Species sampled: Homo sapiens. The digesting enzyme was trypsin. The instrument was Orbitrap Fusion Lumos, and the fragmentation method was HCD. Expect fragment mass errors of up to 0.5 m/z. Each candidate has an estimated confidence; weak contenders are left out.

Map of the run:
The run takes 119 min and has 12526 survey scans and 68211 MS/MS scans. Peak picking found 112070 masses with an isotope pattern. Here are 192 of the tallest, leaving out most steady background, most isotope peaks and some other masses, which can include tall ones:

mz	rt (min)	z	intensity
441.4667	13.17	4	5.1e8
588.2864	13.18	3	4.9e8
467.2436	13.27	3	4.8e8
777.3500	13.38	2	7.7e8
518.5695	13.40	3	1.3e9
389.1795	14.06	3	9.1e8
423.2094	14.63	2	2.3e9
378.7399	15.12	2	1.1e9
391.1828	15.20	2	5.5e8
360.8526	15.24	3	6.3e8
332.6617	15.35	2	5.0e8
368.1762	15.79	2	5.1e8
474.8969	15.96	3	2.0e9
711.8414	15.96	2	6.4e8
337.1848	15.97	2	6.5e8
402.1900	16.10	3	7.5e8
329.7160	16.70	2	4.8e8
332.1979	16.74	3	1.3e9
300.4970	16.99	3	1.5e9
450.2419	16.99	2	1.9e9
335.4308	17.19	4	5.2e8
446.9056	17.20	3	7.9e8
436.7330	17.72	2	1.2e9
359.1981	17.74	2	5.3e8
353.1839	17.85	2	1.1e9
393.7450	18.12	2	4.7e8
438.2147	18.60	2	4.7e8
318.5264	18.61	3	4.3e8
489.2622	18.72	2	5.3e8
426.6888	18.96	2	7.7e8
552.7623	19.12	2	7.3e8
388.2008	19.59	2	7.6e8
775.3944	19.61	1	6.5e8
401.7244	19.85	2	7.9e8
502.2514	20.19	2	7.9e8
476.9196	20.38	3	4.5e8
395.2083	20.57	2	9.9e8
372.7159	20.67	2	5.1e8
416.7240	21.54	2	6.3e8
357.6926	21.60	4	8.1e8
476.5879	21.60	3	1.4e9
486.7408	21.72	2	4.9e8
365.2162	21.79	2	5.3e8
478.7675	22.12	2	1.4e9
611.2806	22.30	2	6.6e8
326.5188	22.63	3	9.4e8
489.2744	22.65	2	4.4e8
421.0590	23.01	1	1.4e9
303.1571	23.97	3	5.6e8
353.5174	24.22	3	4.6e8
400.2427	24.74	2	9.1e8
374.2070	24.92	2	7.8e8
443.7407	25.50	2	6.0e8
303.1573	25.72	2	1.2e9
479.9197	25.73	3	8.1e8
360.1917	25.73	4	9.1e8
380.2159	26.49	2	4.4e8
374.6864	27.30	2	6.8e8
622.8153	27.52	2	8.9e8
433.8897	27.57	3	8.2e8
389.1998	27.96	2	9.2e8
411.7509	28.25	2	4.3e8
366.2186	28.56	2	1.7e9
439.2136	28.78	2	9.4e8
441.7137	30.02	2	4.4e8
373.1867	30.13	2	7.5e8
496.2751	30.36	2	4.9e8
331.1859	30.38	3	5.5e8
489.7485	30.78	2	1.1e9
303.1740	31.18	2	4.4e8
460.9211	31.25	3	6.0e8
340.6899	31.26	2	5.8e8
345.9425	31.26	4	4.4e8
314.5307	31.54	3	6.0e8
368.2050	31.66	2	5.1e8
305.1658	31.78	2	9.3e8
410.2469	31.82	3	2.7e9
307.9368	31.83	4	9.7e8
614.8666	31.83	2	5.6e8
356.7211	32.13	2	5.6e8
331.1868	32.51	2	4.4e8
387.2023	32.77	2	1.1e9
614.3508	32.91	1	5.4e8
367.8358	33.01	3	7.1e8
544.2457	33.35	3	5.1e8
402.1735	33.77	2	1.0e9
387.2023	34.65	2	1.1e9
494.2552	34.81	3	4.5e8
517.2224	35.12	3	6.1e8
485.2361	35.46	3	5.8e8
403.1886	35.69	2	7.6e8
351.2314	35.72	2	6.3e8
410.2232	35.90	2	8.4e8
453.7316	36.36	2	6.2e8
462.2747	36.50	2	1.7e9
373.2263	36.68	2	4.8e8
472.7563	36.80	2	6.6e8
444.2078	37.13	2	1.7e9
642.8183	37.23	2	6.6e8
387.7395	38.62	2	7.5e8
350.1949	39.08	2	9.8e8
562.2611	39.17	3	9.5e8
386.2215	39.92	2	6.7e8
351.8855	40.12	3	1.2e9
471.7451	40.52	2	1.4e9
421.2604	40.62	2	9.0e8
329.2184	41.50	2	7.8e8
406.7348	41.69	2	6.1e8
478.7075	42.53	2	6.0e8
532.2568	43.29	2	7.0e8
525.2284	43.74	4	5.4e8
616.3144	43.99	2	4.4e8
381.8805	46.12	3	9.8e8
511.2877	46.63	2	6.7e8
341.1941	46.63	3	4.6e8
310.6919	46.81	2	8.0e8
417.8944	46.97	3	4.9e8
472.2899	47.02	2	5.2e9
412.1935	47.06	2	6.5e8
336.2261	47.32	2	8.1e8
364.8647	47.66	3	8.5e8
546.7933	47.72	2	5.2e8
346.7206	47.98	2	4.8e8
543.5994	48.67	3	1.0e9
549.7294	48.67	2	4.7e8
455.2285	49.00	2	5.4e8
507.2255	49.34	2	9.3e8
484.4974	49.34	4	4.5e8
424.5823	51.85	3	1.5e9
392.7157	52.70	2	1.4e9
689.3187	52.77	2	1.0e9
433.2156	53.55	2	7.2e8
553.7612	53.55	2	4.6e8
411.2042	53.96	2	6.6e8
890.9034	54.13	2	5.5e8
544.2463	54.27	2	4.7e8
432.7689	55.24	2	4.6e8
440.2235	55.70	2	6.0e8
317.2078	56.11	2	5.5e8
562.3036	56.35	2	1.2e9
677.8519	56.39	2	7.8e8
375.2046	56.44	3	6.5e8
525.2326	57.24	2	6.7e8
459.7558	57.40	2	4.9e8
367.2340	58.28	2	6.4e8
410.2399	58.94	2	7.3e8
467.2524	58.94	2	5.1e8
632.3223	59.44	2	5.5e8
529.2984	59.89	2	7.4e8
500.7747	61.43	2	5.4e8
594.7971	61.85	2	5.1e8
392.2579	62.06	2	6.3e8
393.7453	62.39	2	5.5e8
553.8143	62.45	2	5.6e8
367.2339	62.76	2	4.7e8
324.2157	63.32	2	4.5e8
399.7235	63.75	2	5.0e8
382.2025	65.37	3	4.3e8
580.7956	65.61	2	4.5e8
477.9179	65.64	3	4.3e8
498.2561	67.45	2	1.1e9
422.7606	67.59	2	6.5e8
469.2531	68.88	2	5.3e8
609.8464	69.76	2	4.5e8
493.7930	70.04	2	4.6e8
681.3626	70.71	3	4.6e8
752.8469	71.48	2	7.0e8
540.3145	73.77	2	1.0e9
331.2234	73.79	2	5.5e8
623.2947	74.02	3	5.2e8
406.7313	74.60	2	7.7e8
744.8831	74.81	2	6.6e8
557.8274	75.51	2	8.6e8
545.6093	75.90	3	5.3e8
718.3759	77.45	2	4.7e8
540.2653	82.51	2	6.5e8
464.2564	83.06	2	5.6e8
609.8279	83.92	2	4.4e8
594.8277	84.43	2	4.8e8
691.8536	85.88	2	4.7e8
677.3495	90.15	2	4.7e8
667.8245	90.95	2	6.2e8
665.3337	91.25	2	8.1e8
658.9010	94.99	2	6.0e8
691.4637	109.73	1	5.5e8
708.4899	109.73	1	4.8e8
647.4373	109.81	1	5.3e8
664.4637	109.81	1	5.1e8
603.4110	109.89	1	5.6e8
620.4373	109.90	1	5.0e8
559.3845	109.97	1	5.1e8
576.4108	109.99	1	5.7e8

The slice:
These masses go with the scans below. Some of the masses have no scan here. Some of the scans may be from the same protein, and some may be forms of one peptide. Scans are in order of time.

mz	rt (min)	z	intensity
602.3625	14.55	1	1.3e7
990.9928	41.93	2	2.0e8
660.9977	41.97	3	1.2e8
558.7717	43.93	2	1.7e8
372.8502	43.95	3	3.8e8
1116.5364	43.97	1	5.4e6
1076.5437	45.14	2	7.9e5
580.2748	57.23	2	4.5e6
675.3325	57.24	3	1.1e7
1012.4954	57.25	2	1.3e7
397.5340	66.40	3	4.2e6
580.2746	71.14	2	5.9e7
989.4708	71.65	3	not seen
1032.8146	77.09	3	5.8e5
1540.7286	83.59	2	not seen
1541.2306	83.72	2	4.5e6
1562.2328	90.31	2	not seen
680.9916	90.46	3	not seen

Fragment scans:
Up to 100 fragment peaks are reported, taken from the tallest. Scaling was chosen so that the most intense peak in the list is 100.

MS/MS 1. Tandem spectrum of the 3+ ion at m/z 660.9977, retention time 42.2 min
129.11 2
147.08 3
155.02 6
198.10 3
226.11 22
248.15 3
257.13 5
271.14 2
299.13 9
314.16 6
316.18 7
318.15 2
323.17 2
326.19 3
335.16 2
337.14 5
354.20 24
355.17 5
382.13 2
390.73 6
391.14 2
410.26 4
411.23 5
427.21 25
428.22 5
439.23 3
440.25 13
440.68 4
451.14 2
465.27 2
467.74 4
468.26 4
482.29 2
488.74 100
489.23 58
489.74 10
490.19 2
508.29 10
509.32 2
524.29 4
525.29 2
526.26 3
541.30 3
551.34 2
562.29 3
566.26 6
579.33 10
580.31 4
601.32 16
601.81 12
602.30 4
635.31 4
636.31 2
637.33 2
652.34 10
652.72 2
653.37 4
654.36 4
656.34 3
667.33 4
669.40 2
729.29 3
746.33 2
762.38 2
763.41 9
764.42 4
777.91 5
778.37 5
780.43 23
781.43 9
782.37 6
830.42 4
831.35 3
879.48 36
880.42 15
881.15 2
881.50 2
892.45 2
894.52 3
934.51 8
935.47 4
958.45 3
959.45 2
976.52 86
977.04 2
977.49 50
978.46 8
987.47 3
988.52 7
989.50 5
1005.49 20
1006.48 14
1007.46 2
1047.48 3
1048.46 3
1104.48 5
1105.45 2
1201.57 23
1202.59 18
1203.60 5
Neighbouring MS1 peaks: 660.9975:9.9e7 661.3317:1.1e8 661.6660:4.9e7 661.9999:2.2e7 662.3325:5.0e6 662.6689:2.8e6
Top candidate: IGQQPQQPGAPPQQDYTK
ID confidence: 99%
Competing matches: none in contention
Peaks accounted for:
y1-H2O+: 129.11
y1+: 147.08
y2+: 248.15
a3+: 271.14
b3+: 299.13
y3+: 411.23
b4+: 427.21
b4+ M+1: 428.22
y7++: 440.25
b9++: 467.74
y8++: 488.74
y4-H2O+: 508.29
y4-H2O+ M+1: 509.32
y4+: 526.26
y11++: 601.32
b6-NH3+: 635.31
b6+: 652.34
y5+: 654.36
b7-H2O+: 762.38
b7-NH3+: 763.41
y14++: 777.91
b7+: 780.43
b7+ M+1: 781.43
y7+: 879.48
y7+ M+1: 880.42
b9+ or y17++: 934.51
y8-H2O+: 958.45
y8+: 976.52
b10-H2O+: 987.47
b10+: 1005.49
b10+ M+1: 1006.48
y9+: 1047.48
y9+ M+1: 1048.46
y10+: 1104.48
y10+ M+1: 1105.45
y11+: 1201.57
y11+ M+1: 1202.59

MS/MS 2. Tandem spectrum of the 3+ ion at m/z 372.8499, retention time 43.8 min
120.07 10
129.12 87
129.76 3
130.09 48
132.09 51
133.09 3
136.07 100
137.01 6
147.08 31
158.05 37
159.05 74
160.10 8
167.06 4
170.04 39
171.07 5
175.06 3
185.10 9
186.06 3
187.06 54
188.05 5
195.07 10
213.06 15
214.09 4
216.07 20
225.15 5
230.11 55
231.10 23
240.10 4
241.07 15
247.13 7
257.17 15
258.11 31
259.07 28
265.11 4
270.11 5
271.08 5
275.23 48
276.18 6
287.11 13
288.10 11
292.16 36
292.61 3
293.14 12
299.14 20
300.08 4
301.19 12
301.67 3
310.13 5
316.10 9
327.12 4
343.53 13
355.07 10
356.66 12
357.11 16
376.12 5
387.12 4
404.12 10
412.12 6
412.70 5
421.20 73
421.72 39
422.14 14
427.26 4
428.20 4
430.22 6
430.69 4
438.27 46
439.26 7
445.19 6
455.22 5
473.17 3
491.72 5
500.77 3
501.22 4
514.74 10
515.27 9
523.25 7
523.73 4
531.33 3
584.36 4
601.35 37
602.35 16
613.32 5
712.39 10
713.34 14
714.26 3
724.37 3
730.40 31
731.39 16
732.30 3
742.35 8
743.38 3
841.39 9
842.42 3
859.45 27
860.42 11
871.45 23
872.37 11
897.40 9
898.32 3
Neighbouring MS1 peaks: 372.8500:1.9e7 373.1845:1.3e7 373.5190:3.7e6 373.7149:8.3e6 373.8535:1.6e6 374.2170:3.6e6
Top candidate: AWEEYYKK
ID confidence: 99%
Competing matches: none in contention
Peaks accounted for:
y1-H2O+: 129.12
imm. Y: 136.07
y1+: 147.08
imm. W: 159.05
a2+: 230.11
b2-H2O+: 240.10
y2-H2O+: 257.17
b2+: 258.11
y2+: 275.23
y4++: 301.19
b3+: 387.12
b6++: 421.72
y6++: 430.22
y3+: 438.27
y3+ M+1: 439.26
y7++: 523.25
y4+: 601.35
y4+ M+1: 602.35
y5-H2O+: 712.39
y5-NH3+: 713.34
y5-NH3+ M+1: 714.26
y5+: 730.40
y5+ M+1: 731.39
y6-H2O+: 841.39
y6+: 859.45
y6+ M+1: 860.42

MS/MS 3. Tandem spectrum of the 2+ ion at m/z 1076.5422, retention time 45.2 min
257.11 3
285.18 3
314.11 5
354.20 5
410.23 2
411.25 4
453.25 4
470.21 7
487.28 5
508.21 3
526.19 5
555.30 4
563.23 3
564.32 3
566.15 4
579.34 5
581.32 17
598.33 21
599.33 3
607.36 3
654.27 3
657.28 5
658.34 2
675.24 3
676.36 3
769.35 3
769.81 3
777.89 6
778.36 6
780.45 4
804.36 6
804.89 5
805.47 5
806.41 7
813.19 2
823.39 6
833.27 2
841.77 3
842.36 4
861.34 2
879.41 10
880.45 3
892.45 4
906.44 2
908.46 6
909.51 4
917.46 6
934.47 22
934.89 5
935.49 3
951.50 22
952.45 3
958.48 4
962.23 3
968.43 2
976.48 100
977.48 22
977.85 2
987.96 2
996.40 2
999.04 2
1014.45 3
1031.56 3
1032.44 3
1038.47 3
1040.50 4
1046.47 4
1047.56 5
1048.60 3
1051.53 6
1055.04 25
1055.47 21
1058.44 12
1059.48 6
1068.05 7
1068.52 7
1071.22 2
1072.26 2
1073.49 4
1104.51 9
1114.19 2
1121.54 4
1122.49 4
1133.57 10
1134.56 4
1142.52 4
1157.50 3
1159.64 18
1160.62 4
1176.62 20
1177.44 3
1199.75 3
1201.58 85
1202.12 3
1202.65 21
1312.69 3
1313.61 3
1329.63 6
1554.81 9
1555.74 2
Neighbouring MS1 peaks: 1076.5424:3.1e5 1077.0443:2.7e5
Relative to scan 1, this peptide measures about 171.10 Da heavier. Shared peaks include scan 1's y4+, y5+, y7+, y8+, y9+, y10+, y11+ and y14++. Shifted by that mass: that scan's b3+ to 470.21 (b4+ here), b4+ to 598.33 (b5+ here), b6+ to 823.39 (b7+ here), b7+ to 951.50 (b8+ here), b10+ to 1176.62 (b11+ here).
Top candidate: K(+43.01)IGQQPQQPGAPPQQDYTK
ID confidence: 65%
Competing matches: (+43.01)-KIGQQPQQPGAPPQQDYTK, probability 25%
The site of the modification is ambiguous.
Fragments explained for the first candidate:
a2+: 257.11
b2+: 285.18
y3+: 411.25
b4-NH3+: 453.25
b4+: 470.21
y4-H2O+: 508.21
y4+: 526.19
b5-NH3+: 581.32
b5+: 598.33
b5+ M+1: 599.33
y5+: 654.27
y14++: 777.89
b7-NH3+: 806.41
b7+: 823.39
y7+: 879.41
y7+ M+1: 880.45
b8-NH3+: 934.47
b8+: 951.50
b8+ M+1: 952.45
y8-H2O+: 958.48
y8+: 976.48
y8+ M+1: 977.48
b9-NH3+: 1031.56
b9-NH3+ M+1: 1032.44
y9+: 1047.56
b9+: 1048.60
y10+: 1104.51
b11-NH3+: 1159.64
b11-NH3+ M+1: 1160.62
b11+: 1176.62
b11+ M+1: 1177.44
y11+: 1201.58
y12-NH3+: 1312.69
y12-NH3+ M+1: 1313.61
y12+: 1329.63
y14+: 1554.81
y14+ M+1: 1555.74

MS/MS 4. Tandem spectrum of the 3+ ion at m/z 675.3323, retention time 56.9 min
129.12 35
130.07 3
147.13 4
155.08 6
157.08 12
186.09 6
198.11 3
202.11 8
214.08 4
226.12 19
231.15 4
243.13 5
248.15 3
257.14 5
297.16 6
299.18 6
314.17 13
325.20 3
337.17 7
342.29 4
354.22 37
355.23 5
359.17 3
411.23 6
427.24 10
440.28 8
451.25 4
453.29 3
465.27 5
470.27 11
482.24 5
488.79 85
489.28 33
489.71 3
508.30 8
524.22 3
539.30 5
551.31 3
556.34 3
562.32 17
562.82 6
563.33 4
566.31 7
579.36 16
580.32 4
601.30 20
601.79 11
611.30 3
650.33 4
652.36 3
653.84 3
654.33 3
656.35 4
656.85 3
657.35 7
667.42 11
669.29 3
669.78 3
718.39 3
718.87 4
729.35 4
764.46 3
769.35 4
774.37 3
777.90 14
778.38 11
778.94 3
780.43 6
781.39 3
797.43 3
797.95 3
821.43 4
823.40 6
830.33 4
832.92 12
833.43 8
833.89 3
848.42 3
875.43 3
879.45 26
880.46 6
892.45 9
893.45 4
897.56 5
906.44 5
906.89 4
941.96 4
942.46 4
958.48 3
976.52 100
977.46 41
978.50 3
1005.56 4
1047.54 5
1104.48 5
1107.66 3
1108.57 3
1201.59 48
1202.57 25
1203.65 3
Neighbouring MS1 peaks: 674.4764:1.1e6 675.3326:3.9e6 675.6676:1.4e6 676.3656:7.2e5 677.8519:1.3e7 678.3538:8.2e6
Against scan 1, the neutral mass is about 43.00 Da heavier. Recurring here: that scan's y7+, y8+, y8++, y9+, y10+, y11+, y11++ and y14++. Moved by the same mass, divided by the ion's charge: that scan's b3+ to 342.29, b4+ to 470.27, b7+ to 823.40, b9++ to 489.28.
Top candidate: (+43.01)-IGQQPQQPGAPPQQDYTK
ID confidence: 85%
Competing matches: none in contention
Peaks accounted for:
a1+ or y1-H2O+: 129.12
y1+: 147.13
b1+: 157.08
b2+: 214.08
y2-NH3+: 231.15
y2+: 248.15
a3+: 314.17
b3-NH3+: 325.20
b3+: 342.29
y3+: 411.23
b4+: 470.27
y8++: 488.79
b9++: 489.28
y4-H2O+: 508.30
y11++: 601.30
y5+: 654.33
a6+: 667.42
y13++: 729.35
y14++: 777.90
b7+: 823.40
y15-H2O++: 832.92
y7+: 879.45
y7+ M+1: 880.46
a8+: 892.45
y8-H2O+: 958.48
y8+: 976.52
y9+: 1047.54
y10+: 1104.48
y11+: 1201.59
y11+ M+1: 1202.57

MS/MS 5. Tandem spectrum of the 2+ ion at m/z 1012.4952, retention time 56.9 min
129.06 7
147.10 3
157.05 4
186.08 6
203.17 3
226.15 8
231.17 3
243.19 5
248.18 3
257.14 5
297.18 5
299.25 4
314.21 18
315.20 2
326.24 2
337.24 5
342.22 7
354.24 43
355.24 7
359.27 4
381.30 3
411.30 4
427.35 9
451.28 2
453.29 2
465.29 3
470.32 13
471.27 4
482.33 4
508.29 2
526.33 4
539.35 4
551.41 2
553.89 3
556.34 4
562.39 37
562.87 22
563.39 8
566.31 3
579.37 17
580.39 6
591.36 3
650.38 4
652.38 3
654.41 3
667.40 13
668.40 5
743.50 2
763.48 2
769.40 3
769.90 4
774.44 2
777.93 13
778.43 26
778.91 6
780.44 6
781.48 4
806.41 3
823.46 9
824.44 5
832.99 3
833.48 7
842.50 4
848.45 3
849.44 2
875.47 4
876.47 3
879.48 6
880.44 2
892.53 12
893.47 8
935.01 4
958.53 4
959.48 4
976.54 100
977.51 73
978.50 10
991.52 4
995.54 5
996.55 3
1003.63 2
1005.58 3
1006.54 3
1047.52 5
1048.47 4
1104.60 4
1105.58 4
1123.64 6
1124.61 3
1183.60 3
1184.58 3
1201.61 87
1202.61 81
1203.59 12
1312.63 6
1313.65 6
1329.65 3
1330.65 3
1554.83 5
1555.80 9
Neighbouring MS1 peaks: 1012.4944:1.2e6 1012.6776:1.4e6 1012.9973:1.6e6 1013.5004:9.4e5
The same neutral mass as scan 4, at another charge and at about the same time. Shared peaks include scan 4's y3+, y5+, y7+, y8+, y9+, y10+, y11+ and y14++.
Top candidate: (+43.01)-IGQQPQQPGAPPQQDYTK
ID confidence: 90%
Competing matches: none in contention
Peaks accounted for:
y1+: 147.10
b1+: 157.05
a2+: 186.08
y2-NH3+: 231.17
y2+: 248.18
a3+: 314.21
b3+: 342.22
y3+: 411.30
b4-NH3+: 453.29
b4+: 470.32
b4+ M+1: 471.27
y4-H2O+: 508.29
y4+: 526.33
a5+: 539.35
y5+: 654.41
a6+: 667.40
y14++: 777.93
b7-NH3+: 806.41
b7+: 823.46
b7+ M+1: 824.44
y7+: 879.48
y7+ M+1: 880.44
a8+: 892.53
y8-H2O+: 958.53
y8+: 976.54
y9+: 1047.52
y10+: 1104.60
y10+ M+1: 1105.58
y11-H2O+: 1183.60
y11-NH3+: 1184.58
y11+: 1201.61
y11+ M+1: 1202.61
y12-NH3+: 1312.63
y12-NH3+ M+1: 1313.65
y12+: 1329.65
y14+: 1554.83

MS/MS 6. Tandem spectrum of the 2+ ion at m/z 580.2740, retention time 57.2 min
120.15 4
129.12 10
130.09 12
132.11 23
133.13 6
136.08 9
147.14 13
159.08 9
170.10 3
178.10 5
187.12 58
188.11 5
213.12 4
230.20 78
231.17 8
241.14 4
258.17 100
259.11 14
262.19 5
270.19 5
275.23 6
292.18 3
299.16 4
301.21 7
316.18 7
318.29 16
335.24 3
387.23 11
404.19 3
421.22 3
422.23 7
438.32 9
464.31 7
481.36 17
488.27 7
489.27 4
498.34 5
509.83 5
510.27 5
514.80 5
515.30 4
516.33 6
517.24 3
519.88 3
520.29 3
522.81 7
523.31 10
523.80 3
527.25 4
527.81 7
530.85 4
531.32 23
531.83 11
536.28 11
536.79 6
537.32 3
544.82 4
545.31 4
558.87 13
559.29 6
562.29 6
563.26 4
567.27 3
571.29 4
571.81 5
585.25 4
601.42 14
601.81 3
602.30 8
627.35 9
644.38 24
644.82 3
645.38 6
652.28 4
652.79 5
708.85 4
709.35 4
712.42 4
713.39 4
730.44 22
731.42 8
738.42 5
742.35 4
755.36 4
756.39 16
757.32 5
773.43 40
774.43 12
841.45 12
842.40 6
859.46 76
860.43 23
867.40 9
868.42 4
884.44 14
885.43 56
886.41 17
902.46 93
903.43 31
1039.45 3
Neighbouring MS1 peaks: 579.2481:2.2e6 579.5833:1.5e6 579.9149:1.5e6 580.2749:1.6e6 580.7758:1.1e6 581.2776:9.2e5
Relative to scan 2, this peptide measures about 43.01 Da heavier. Recurring here: that scan's b2+, b3+ and y1+. Moved by the same mass: that scan's y2+ to 318.29, y3+ to 481.36, y4+ to 644.38, y5+ to 773.43, y6+ to 902.46.
Top candidate: AWEEYYK(+43.01)K
ID confidence: 90%
Competing matches: none in contention
Peaks accounted for:
y1-H2O+: 129.12
y1-NH3+: 130.09
imm. Y: 136.08
y1+: 147.14
imm. W: 159.08
a2+: 230.20
b2+: 258.17
y2-NH3+: 301.21
y2+: 318.29
b3+: 387.23
y3-NH3+: 464.31
y3+: 481.36
a4+: 488.27
b4+: 516.33
y4-NH3+: 627.35
y4+: 644.38
y5-H2O+: 755.36
y5-NH3+: 756.39
y5-NH3+ M+1: 757.32
y5+: 773.43
y5+ M+1: 774.43
b6+: 842.40
y6-H2O+: 884.44
y6-NH3+: 885.43
y6-NH3+ M+1: 886.41
y6+: 902.46
y6+ M+1: 903.43

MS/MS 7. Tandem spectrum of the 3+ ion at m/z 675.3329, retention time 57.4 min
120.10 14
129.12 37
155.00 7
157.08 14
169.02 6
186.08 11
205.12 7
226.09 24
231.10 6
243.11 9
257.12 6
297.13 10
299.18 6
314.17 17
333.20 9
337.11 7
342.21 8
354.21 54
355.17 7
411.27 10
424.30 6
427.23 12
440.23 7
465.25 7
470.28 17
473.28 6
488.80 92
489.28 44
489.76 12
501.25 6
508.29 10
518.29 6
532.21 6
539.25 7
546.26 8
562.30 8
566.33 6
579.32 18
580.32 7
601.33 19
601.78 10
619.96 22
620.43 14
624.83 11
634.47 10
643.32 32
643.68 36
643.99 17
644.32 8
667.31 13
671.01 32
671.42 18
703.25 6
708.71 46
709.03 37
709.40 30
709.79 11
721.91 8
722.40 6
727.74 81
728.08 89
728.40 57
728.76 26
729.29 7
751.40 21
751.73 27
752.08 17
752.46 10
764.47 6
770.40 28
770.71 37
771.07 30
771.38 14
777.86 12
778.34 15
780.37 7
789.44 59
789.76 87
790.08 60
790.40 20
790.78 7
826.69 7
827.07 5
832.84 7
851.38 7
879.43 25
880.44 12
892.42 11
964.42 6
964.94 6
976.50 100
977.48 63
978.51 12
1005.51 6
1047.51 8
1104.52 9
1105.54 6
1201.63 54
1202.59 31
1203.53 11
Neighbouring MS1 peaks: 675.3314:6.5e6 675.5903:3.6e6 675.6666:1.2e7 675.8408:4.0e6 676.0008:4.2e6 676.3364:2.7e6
Same neutral mass as scan 5, in a different charge state. Shared peaks include that scan's b4+, y3+, y7+, y8+, y9+, y10+, y11+ and y14++.
Top candidate: (+43.01)-IGQQPQQPGAPPQQDYTK
ID confidence: 85%
Competing matches: none in contention
Peaks accounted for:
a1+ or y1-H2O+: 129.12
b1+: 157.08
a2+: 186.08
y2-NH3+: 231.10
a3+: 314.17
b3+: 342.21
y3+: 411.27
y7++: 440.23
b4+: 470.28
b9++: 489.28
y4-H2O+: 508.29
y11++: 601.33
y6-H2O+: 764.47
y14++: 778.34
y7+: 879.43
y7+ M+1: 880.44
y8+: 976.50
y9+: 1047.51
y10+: 1104.52
y10+ M+1: 1105.54
y11+: 1201.63
y11+ M+1: 1202.59

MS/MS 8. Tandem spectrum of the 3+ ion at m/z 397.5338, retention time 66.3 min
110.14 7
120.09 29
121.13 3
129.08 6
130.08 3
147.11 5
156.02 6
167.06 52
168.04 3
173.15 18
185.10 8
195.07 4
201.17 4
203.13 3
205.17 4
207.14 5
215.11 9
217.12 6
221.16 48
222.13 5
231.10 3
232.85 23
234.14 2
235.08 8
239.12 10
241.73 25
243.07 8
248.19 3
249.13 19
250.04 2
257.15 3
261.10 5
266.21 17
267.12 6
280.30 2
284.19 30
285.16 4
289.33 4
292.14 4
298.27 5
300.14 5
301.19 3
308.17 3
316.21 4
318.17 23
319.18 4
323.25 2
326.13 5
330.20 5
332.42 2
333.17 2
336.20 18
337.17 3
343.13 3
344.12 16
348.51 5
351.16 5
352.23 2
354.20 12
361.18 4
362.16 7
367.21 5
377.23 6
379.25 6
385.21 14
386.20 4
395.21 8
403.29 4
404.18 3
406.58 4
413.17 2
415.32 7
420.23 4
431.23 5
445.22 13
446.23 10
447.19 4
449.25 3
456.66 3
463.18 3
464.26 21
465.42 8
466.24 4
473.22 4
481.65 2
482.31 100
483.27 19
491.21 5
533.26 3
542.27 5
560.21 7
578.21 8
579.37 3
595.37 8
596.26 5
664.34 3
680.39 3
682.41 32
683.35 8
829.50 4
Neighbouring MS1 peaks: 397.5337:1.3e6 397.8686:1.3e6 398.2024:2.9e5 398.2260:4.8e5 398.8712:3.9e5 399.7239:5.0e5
Top candidate: EMTFSIPTHK
ID confidence: 99%
Competing matches: none in contention
Peaks accounted for:
imm. H: 110.14
imm. F: 120.09
y1+: 147.11
y4++: 241.73
b2+: 261.10
y2-H2O+: 266.21
y2+: 284.19
b3-H2O+: 344.12
b3+: 362.16
y3+: 385.21
y3+ M+1: 386.20
b8-H2O++: 445.22
y4-H2O+: 464.26
y4-H2O+ M+1: 465.42
y4+: 482.31
y4+ M+1: 483.27
b5-H2O+ or y5-NH3+: 578.21
y5+: 595.37
y6+: 682.41
y6+ M+1: 683.35
y7+: 829.50

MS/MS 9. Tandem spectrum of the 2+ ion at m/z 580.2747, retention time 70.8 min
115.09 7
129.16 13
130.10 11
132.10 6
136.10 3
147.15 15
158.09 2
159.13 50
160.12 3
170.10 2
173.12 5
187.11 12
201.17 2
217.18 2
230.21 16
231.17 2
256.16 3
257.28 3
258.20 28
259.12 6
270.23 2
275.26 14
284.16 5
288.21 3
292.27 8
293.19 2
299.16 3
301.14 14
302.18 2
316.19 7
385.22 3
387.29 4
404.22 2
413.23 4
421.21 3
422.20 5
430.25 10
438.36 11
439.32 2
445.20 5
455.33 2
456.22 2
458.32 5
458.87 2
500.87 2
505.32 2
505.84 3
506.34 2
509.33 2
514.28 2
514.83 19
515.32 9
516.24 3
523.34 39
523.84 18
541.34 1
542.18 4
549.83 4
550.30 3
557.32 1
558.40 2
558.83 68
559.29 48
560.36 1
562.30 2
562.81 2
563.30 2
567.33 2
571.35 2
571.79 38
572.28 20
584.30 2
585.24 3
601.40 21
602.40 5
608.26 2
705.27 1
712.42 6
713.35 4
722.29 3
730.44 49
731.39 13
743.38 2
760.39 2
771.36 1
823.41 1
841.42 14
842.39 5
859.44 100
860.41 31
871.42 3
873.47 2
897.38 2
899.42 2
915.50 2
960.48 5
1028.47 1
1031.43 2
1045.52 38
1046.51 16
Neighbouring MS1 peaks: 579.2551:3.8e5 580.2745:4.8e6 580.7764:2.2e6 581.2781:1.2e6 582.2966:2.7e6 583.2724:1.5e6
Relative to scan 2, the neutral mass is about 43.01 Da heavier. Shared peaks include that scan's y1+, y2+, y3+, y4+, y5+, y6+ and y7++. Moved by the same mass: scan 2's b2+ to 301.14, b3+ to 430.25.
Top candidate: (+43.01)-AWEEYYKK
ID confidence: 85%
Competing matches: none in contention
Peaks accounted for:
b1+: 115.09
y1-H2O+: 129.16
imm. Y: 136.10
y1+: 147.15
imm. W: 159.13
y2-NH3+: 258.20
y2+: 275.26
b2+: 301.14
b3+: 430.25
y3+: 438.36
y3+ M+1: 439.32
y7++: 523.34
b4+: 559.29
b4+ M+1: 560.36
precursor-H2O++: 571.35
y4+: 601.40
y4+ M+1: 602.40
y5-H2O+: 712.42
b5+: 722.29
y5+: 730.44
y5+ M+1: 731.39
y6-H2O+: 841.42
y6+: 859.44
y6+ M+1: 860.41
y7+: 1045.52
y7+ M+1: 1046.51

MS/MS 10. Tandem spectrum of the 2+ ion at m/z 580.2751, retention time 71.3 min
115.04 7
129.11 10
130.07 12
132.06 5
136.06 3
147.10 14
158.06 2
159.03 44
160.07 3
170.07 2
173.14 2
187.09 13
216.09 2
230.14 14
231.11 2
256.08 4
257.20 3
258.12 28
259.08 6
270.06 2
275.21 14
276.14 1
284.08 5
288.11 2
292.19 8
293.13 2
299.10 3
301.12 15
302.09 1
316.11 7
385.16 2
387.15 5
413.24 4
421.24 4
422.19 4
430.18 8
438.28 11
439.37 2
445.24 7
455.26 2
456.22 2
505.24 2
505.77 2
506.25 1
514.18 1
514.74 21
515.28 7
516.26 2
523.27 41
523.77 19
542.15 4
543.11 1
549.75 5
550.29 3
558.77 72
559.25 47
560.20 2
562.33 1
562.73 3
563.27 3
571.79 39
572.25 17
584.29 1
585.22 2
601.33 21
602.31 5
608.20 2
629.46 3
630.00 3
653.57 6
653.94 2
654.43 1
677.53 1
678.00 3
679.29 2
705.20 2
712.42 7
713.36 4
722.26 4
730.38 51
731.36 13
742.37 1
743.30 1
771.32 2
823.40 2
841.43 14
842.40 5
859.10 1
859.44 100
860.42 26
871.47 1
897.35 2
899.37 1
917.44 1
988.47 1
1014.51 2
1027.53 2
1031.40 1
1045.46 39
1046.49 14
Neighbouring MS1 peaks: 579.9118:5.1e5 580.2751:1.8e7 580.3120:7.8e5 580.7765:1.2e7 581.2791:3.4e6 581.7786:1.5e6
Same precursor as scan 9. The peaks in common include scan 9's y1+, y2+, y3+, y4+, y5+, y6+, y7+ and y7++.
Top candidate: (+43.01)-AWEEYYKK
ID confidence: 90%
Competing matches: none in contention
Peaks accounted for:
b1+: 115.04
y1-H2O+: 129.11
y1-NH3+: 130.07
imm. Y: 136.06
y1+: 147.10
imm. W: 159.03
y2-NH3+: 258.12
y2+: 275.21
b2+: 301.12
b3+: 430.18
y3+: 438.28
y3+ M+1: 439.37
y7++: 523.27
b4+: 559.25
b4+ M+1: 560.20
precursor-NH3++: 572.25
y4+: 601.33
y4+ M+1: 602.31
y5-H2O+: 712.42
b5+: 722.26
y5+: 730.38
y5+ M+1: 731.36
y6-H2O+: 841.43
y6+: 859.44
y6+ M+1: 860.42
y7-H2O+: 1027.53
y7+: 1045.46
y7+ M+1: 1046.49

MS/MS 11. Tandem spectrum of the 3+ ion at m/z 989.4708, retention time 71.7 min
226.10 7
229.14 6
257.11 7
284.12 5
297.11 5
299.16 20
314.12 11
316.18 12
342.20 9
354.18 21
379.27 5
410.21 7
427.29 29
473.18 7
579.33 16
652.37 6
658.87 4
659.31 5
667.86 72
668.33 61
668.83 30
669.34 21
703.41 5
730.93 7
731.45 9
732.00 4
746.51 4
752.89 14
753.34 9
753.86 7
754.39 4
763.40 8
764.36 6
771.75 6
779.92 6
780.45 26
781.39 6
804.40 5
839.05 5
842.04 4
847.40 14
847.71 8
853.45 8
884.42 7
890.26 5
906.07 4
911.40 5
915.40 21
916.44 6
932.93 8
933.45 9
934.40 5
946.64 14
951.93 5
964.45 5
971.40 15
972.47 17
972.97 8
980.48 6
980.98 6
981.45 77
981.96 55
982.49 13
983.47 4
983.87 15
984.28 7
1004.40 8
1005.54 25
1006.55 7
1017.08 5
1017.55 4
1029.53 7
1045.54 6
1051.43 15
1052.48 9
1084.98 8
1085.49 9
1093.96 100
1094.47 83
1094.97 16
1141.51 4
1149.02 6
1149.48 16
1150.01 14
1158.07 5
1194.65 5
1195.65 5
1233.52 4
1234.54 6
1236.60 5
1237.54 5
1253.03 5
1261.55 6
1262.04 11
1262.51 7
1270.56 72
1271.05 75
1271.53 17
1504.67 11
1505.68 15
Against scan 1, the neutral mass is about 985.42 Da heavier. Shared peaks include that scan's b3+, b4+, b6+, b7+ and b10+. Shifted by that mass, divided by the ion's charge: that scan's y2+ to 1233.52 (y9+ here), y8++ to 981.45 (y15++ here), y11++ to 1093.96 (y18++ here), y14++ to 1271.05 (y21++ here).
Top candidate: IGQQPQQPGAPPQQDYTKAW(+15.99)EEYYK
ID confidence: 90%
Competing matches: none in contention
Peaks accounted for:
b3+: 299.16
b4-NH3+: 410.21
b4+: 427.29
y3+: 473.18
b6+: 652.37
y5+: 731.45
b7-NH3+: 763.40
b7+: 780.45
b7+ M+1: 781.39
y6-H2O+: 915.40
y6-H2O+ M+1: 916.44
y14++ or y23+++: 932.93
y6+: 933.45
y15-H2O++: 972.47
y15++: 981.45
precursor-H2O+++: 983.87
y7+: 1004.40
b10+: 1005.54
b10+ M+1: 1006.55
y16++: 1017.08
y17++: 1045.54
y18++: 1093.96
y19++: 1158.07
y9+: 1233.52
y21++: 1271.05

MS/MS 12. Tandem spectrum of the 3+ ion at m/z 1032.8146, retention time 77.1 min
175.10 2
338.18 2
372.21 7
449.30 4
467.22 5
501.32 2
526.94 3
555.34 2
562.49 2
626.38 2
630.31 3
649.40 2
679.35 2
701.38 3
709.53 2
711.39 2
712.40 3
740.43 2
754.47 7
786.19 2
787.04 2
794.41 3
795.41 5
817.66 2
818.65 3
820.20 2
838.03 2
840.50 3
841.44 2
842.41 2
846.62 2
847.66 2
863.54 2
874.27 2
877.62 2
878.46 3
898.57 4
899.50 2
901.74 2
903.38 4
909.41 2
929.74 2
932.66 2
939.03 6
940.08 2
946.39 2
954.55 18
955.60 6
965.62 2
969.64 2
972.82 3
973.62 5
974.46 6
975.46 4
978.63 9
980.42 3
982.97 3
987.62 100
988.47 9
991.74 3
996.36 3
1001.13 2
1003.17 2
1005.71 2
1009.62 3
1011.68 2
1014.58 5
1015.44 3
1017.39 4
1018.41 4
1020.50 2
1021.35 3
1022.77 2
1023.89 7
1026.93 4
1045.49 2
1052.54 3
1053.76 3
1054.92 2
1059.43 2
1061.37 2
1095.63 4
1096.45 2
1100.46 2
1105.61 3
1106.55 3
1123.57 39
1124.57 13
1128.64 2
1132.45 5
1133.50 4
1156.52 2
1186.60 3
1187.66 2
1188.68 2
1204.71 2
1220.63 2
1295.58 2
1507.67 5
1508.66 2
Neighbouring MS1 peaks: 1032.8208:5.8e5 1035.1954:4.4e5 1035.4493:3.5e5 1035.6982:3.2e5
Top candidate: KQAQVATGGGPGAPPGSQPDYSAAW(+15.99)AEYYR
ID confidence: 90%
Competing matches: none in contention
Peaks accounted for:
y2+: 338.18
b5+: 555.34
b6+: 626.38
y4+: 630.31
y5+: 701.38
b18++: 795.41
b10+: 898.57
b10+ M+1: 899.50
y6+: 903.38
y16++: 939.03
y7+: 974.46
y7+ M+1: 975.46
y17-H2O++ or b11-NH3+: 978.63
b21++: 982.97
y17++: 987.62
b12+: 1052.54
a13+: 1095.63
b13-H2O+: 1105.61
b13+: 1123.57
b13+ M+1: 1124.57
y9+: 1132.45
y9+ M+1: 1133.50
b14+: 1220.63
y10+: 1295.58
y12+: 1507.67
y12+ M+1: 1508.66

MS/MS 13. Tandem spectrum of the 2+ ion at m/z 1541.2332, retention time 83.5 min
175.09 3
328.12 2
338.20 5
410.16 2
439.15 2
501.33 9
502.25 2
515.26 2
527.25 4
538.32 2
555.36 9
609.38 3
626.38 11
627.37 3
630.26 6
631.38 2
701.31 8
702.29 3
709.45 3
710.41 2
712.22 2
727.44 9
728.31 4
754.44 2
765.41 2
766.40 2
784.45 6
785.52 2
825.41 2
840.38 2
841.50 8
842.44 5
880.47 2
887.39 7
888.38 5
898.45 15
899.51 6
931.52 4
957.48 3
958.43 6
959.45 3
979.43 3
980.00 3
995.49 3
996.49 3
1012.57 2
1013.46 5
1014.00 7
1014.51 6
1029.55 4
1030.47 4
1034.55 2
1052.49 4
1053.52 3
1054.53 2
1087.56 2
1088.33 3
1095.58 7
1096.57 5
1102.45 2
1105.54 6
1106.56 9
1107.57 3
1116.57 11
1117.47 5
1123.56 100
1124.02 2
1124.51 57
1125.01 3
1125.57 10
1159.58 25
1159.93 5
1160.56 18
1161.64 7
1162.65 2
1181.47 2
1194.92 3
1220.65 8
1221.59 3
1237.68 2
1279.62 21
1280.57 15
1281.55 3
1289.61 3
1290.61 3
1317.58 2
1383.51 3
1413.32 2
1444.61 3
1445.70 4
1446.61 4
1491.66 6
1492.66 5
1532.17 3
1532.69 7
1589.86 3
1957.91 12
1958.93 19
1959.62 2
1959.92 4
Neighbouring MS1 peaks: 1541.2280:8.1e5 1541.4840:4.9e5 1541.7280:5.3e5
Top candidate: KQAQVATGGGPGAPPGSQPDYSAAWAEYYR as its M+1 isotope
ID confidence: 99%
Competing matches: none in contention
Peaks accounted for:
y1+: 175.09
b3+: 328.12
y2+: 338.20
y3+: 501.33
y3+ M+1: 502.25
b5-NH3+: 538.32
b5+: 555.36
b6-NH3+: 609.38
b6+: 626.38
b6+ M+1: 627.37
y4+: 630.26
y4+ M+1: 631.38
y5+: 701.31
y5+ M+1: 702.29
b7-H2O+: 709.45
b7+: 727.44
b7+ M+1: 728.31
b8-H2O+: 766.40
b8+: 784.45
b8+ M+1: 785.52
b9+: 841.50
b9+ M+1: 842.44
b10-H2O+: 880.47
y6+: 887.39
y6+ M+1: 888.38
b10+: 898.45
b10+ M+1: 899.51
y7+: 958.43
y7+ M+1: 959.45
y17++: 979.43
b11+: 995.49
y8-NH3+: 1012.57
y8+: 1029.55
b12-H2O+: 1034.55
b12+: 1052.49
b12+ M+1: 1053.52
a13+: 1095.58
b13-H2O+: 1105.54
b13-NH3+: 1106.56
b13-NH3+ M+1: 1107.57
y9+: 1116.57
y9+ M+1: 1117.47
b13+: 1123.56
b14+: 1220.65
b14+ M+1: 1221.59
y10+: 1279.62
y10+ M+1: 1280.57
y12+: 1491.66
y12+ M+1: 1492.66
b18+: 1589.86
y17+: 1957.91

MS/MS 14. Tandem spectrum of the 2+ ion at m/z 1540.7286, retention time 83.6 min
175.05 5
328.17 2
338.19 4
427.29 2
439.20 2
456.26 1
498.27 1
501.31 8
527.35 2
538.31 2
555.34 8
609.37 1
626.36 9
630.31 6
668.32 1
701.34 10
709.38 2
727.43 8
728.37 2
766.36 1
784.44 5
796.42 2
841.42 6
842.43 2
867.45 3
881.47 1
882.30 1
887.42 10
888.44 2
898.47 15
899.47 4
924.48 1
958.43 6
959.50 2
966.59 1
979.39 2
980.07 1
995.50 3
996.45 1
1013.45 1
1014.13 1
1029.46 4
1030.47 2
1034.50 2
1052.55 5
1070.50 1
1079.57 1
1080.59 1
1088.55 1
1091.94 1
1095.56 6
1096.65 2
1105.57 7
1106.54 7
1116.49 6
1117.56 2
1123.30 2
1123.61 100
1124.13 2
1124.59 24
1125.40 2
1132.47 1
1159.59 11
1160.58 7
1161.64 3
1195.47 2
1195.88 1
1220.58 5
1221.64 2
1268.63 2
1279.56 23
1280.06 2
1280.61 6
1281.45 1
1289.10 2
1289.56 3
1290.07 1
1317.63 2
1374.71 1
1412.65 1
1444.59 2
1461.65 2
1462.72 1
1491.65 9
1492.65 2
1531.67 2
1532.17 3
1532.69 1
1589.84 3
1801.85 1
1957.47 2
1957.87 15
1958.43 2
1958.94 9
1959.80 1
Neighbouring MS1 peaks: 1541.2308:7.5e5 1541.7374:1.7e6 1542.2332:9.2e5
Relative to scan 12, this peptide measures about 15.98 Da lighter. Shared peaks include scan 12's b6+, b10+, b12+, b13+, b14+, y2+, y4+ and y5+. Shifted by that mass: scan 12's y6+ to 887.42, y7+ to 958.43, y9+ to 1116.49, y10+ to 1279.56, y12+ to 1491.65.
Top candidate: KQAQVATGGGPGAPPGSQPDYSAAWAEYYR
ID confidence: 99%
Competing matches: none in contention
Peaks accounted for:
y1+: 175.05
y2+: 338.19
b4-NH3+: 439.20
y3+: 501.31
b5-NH3+: 538.31
b5+: 555.34
b6+: 626.36
y4+: 630.31
y5+: 701.34
b7-H2O+: 709.38
b7+: 727.43
b7+ M+1: 728.37
b8+: 784.44
b9+: 841.42
b9+ M+1: 842.43
y6+: 887.42
y6+ M+1: 888.44
b10+: 898.47
b10+ M+1: 899.47
y7+: 958.43
y7+ M+1: 959.50
y17++: 979.39
b11+: 995.50
b11+ M+1: 996.45
y8+: 1029.46
y8+ M+1: 1030.47
b12+: 1052.55
a13+: 1095.56
b13-H2O+: 1105.57
b13-NH3+: 1106.54
y9+: 1116.49
y9+ M+1: 1117.56
b13+: 1123.61
b14+: 1220.58
b14+ M+1: 1221.64
y10+: 1279.56
b16+: 1374.71
y12+: 1491.65
y12+ M+1: 1492.65
b18+: 1589.84
b20+: 1801.85
y17+: 1957.87

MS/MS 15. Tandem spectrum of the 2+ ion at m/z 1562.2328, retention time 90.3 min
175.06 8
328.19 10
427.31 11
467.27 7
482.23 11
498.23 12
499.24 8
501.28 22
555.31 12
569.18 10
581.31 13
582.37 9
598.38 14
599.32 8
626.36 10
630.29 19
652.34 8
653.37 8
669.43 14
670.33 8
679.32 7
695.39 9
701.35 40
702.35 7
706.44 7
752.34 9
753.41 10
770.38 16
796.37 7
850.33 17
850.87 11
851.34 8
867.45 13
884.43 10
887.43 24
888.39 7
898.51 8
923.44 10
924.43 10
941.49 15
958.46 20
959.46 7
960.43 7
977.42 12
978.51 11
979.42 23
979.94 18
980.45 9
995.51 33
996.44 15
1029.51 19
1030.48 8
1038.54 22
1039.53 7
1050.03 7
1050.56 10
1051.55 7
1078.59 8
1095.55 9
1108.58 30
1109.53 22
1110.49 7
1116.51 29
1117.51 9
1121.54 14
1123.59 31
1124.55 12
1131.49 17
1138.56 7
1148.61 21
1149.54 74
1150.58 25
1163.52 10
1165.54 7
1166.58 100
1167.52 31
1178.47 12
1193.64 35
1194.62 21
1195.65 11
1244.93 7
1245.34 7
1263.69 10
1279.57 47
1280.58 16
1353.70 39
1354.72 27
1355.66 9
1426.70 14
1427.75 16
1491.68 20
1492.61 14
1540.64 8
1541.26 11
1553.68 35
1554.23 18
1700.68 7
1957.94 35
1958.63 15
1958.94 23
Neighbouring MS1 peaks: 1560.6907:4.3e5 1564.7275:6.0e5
Relative to scan 14, the neutral mass is about 43.01 Da heavier. Shared peaks include that scan's y6+, y7+, y8+, y9+, y10+, y12+, y17+ and y17++. Moved by the same mass: scan 14's b5+ to 598.38, b6+ to 669.43, b7+ to 770.38, b9+ to 884.43, b10+ to 941.49.
Top candidate: K(+43.01)QAQVATGGGPGAPPGSQPDYSAAWAEYYR
ID confidence: 80%
Competing matches: (+43.01)-KQAQVATGGGPGAPPGSQPDYSAAWAEYYR, probability 5%
The site of the modification is ambiguous.
Fragments explained for the first candidate:
y1+: 175.06
b4-NH3+: 482.23
b4+: 499.24
y3+: 501.28
b5-NH3+: 581.31
b5+: 598.38
y4+: 630.29
b6-NH3+: 652.34
b6+: 669.43
b6+ M+1: 670.33
y5+: 701.35
y5+ M+1: 702.35
b7-H2O+: 752.34
b7-NH3+: 753.41
b7+: 770.38
b9-NH3+: 867.45
b9+: 884.43
y6+: 887.43
y6+ M+1: 888.39
b10-H2O+: 923.44
b10+: 941.49
y7+: 958.46
y7+ M+1: 959.46
y17++: 979.42
b21-H2O++: 995.51
y8+: 1029.51
y8+ M+1: 1030.48
b11+: 1038.54
b11+ M+1: 1039.53
b12-NH3+: 1078.59
b12+: 1095.55
y9+: 1116.51
y9+ M+1: 1117.51
a13+: 1138.56
b13-H2O+: 1148.61
b13+: 1166.58
b13+ M+1: 1167.52
b14+: 1263.69
y10+: 1279.57
y10+ M+1: 1280.58
y12+: 1491.68
y12+ M+1: 1492.61
precursor-H2O++: 1553.68
y17+: 1957.94

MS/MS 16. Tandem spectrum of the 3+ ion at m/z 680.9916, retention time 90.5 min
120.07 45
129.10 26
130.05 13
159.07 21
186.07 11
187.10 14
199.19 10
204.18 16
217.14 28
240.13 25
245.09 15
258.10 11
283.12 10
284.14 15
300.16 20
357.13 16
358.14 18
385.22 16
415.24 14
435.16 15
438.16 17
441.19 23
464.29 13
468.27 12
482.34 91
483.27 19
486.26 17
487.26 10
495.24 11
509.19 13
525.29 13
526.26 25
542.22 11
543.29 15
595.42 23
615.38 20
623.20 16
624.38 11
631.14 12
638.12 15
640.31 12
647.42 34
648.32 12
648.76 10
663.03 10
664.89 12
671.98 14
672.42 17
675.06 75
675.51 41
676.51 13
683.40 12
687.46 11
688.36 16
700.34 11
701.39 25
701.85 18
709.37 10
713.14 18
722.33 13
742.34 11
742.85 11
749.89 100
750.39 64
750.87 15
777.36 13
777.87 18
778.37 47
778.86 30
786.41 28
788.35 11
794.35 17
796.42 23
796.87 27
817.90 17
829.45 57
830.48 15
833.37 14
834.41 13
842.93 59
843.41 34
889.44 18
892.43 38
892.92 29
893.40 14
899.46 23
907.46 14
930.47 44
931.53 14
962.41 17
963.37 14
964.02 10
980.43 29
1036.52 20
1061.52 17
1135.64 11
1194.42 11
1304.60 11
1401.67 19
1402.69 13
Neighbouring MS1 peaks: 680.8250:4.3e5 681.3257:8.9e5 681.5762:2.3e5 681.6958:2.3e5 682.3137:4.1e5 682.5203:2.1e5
Relative to scan 8, the neutral mass is about 850.37 Da heavier. Recurring here: scan 8's y2+, y3+, y4+, y5+ and y7+.
Top candidate: QGNWGPPGGEMTFSIPTHK
ID confidence: 99%
Competing matches: none in contention
Peaks accounted for:
imm. F: 120.07
y1-H2O+: 129.10
imm. W: 159.07
b2+: 186.07
b3-NH3+: 283.12
y2+: 284.14
b3+: 300.16
y3+: 385.22
y4-H2O+: 464.29
b4-H2O+ or y13+++: 468.27
y4+: 482.34
y4+ M+1: 483.27
b4+: 486.26
b5-H2O+: 525.29
b5+: 543.29
y5+: 595.42
b6+: 640.31
precursor-H2O+++: 675.06
y13++: 701.39
y14++: 749.89
b8-NH3+: 777.36
y15++: 778.37
b8+: 794.35
y7+: 829.45
y7+ M+1: 830.48
y8+: 930.47
y8+ M+1: 931.53
b10+: 980.43
y9+: 1061.52
y12+: 1304.60
y13+: 1401.67
y13+ M+1: 1402.69

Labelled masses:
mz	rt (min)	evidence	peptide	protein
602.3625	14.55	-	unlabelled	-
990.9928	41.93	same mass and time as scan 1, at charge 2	IGQQPQQPGAPPQQDYTK	KHSRP
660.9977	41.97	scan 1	IGQQPQQPGAPPQQDYTK	KHSRP
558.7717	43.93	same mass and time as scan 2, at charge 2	AWEEYYKK	KHSRP (or a close relative)
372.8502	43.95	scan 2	AWEEYYKK	KHSRP (or a close relative)
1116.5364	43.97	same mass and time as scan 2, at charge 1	AWEEYYKK	KHSRP (or a close relative)
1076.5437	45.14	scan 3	K(+43.01)IGQQPQQPGAPPQQDYTK (site uncertain)	KHSRP
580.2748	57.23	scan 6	AWEEYYK(+43.01)K	KHSRP (or a close relative)
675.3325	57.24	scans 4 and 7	(+43.01)-IGQQPQQPGAPPQQDYTK	KHSRP
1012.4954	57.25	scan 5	(+43.01)-IGQQPQQPGAPPQQDYTK	KHSRP
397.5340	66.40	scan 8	EMTFSIPTHK	KHSRP
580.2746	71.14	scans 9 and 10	(+43.01)-AWEEYYKK	KHSRP (or a close relative)
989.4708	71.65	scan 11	IGQQPQQPGAPPQQDYTKAW(+15.99)EEYYK	KHSRP
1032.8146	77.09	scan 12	KQAQVATGGGPGAPPGSQPDYSAAW(+15.99)AEYYR	KHSRP
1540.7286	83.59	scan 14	KQAQVATGGGPGAPPGSQPDYSAAWAEYYR	KHSRP
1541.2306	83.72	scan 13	KQAQVATGGGPGAPPGSQPDYSAAWAEYYR as its M+1 isotope	KHSRP
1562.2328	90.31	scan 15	K(+43.01)QAQVATGGGPGAPPGSQPDYSAAWAEYYR (site uncertain)	KHSRP
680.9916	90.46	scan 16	QGNWGPPGGEMTFSIPTHK	KHSRP

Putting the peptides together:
- Scans 1, 2, 3, 4, 5, 6, 7, 8, 9, 10, 11, 12, 13, 14, 15 and 16: 7 peptides of Far upstream element-binding protein 2 (KHSRP, Q92945). These scans cover residues 417-435 and 621-683 of its 711 residues. 1 of the peptides could also come from a close relative.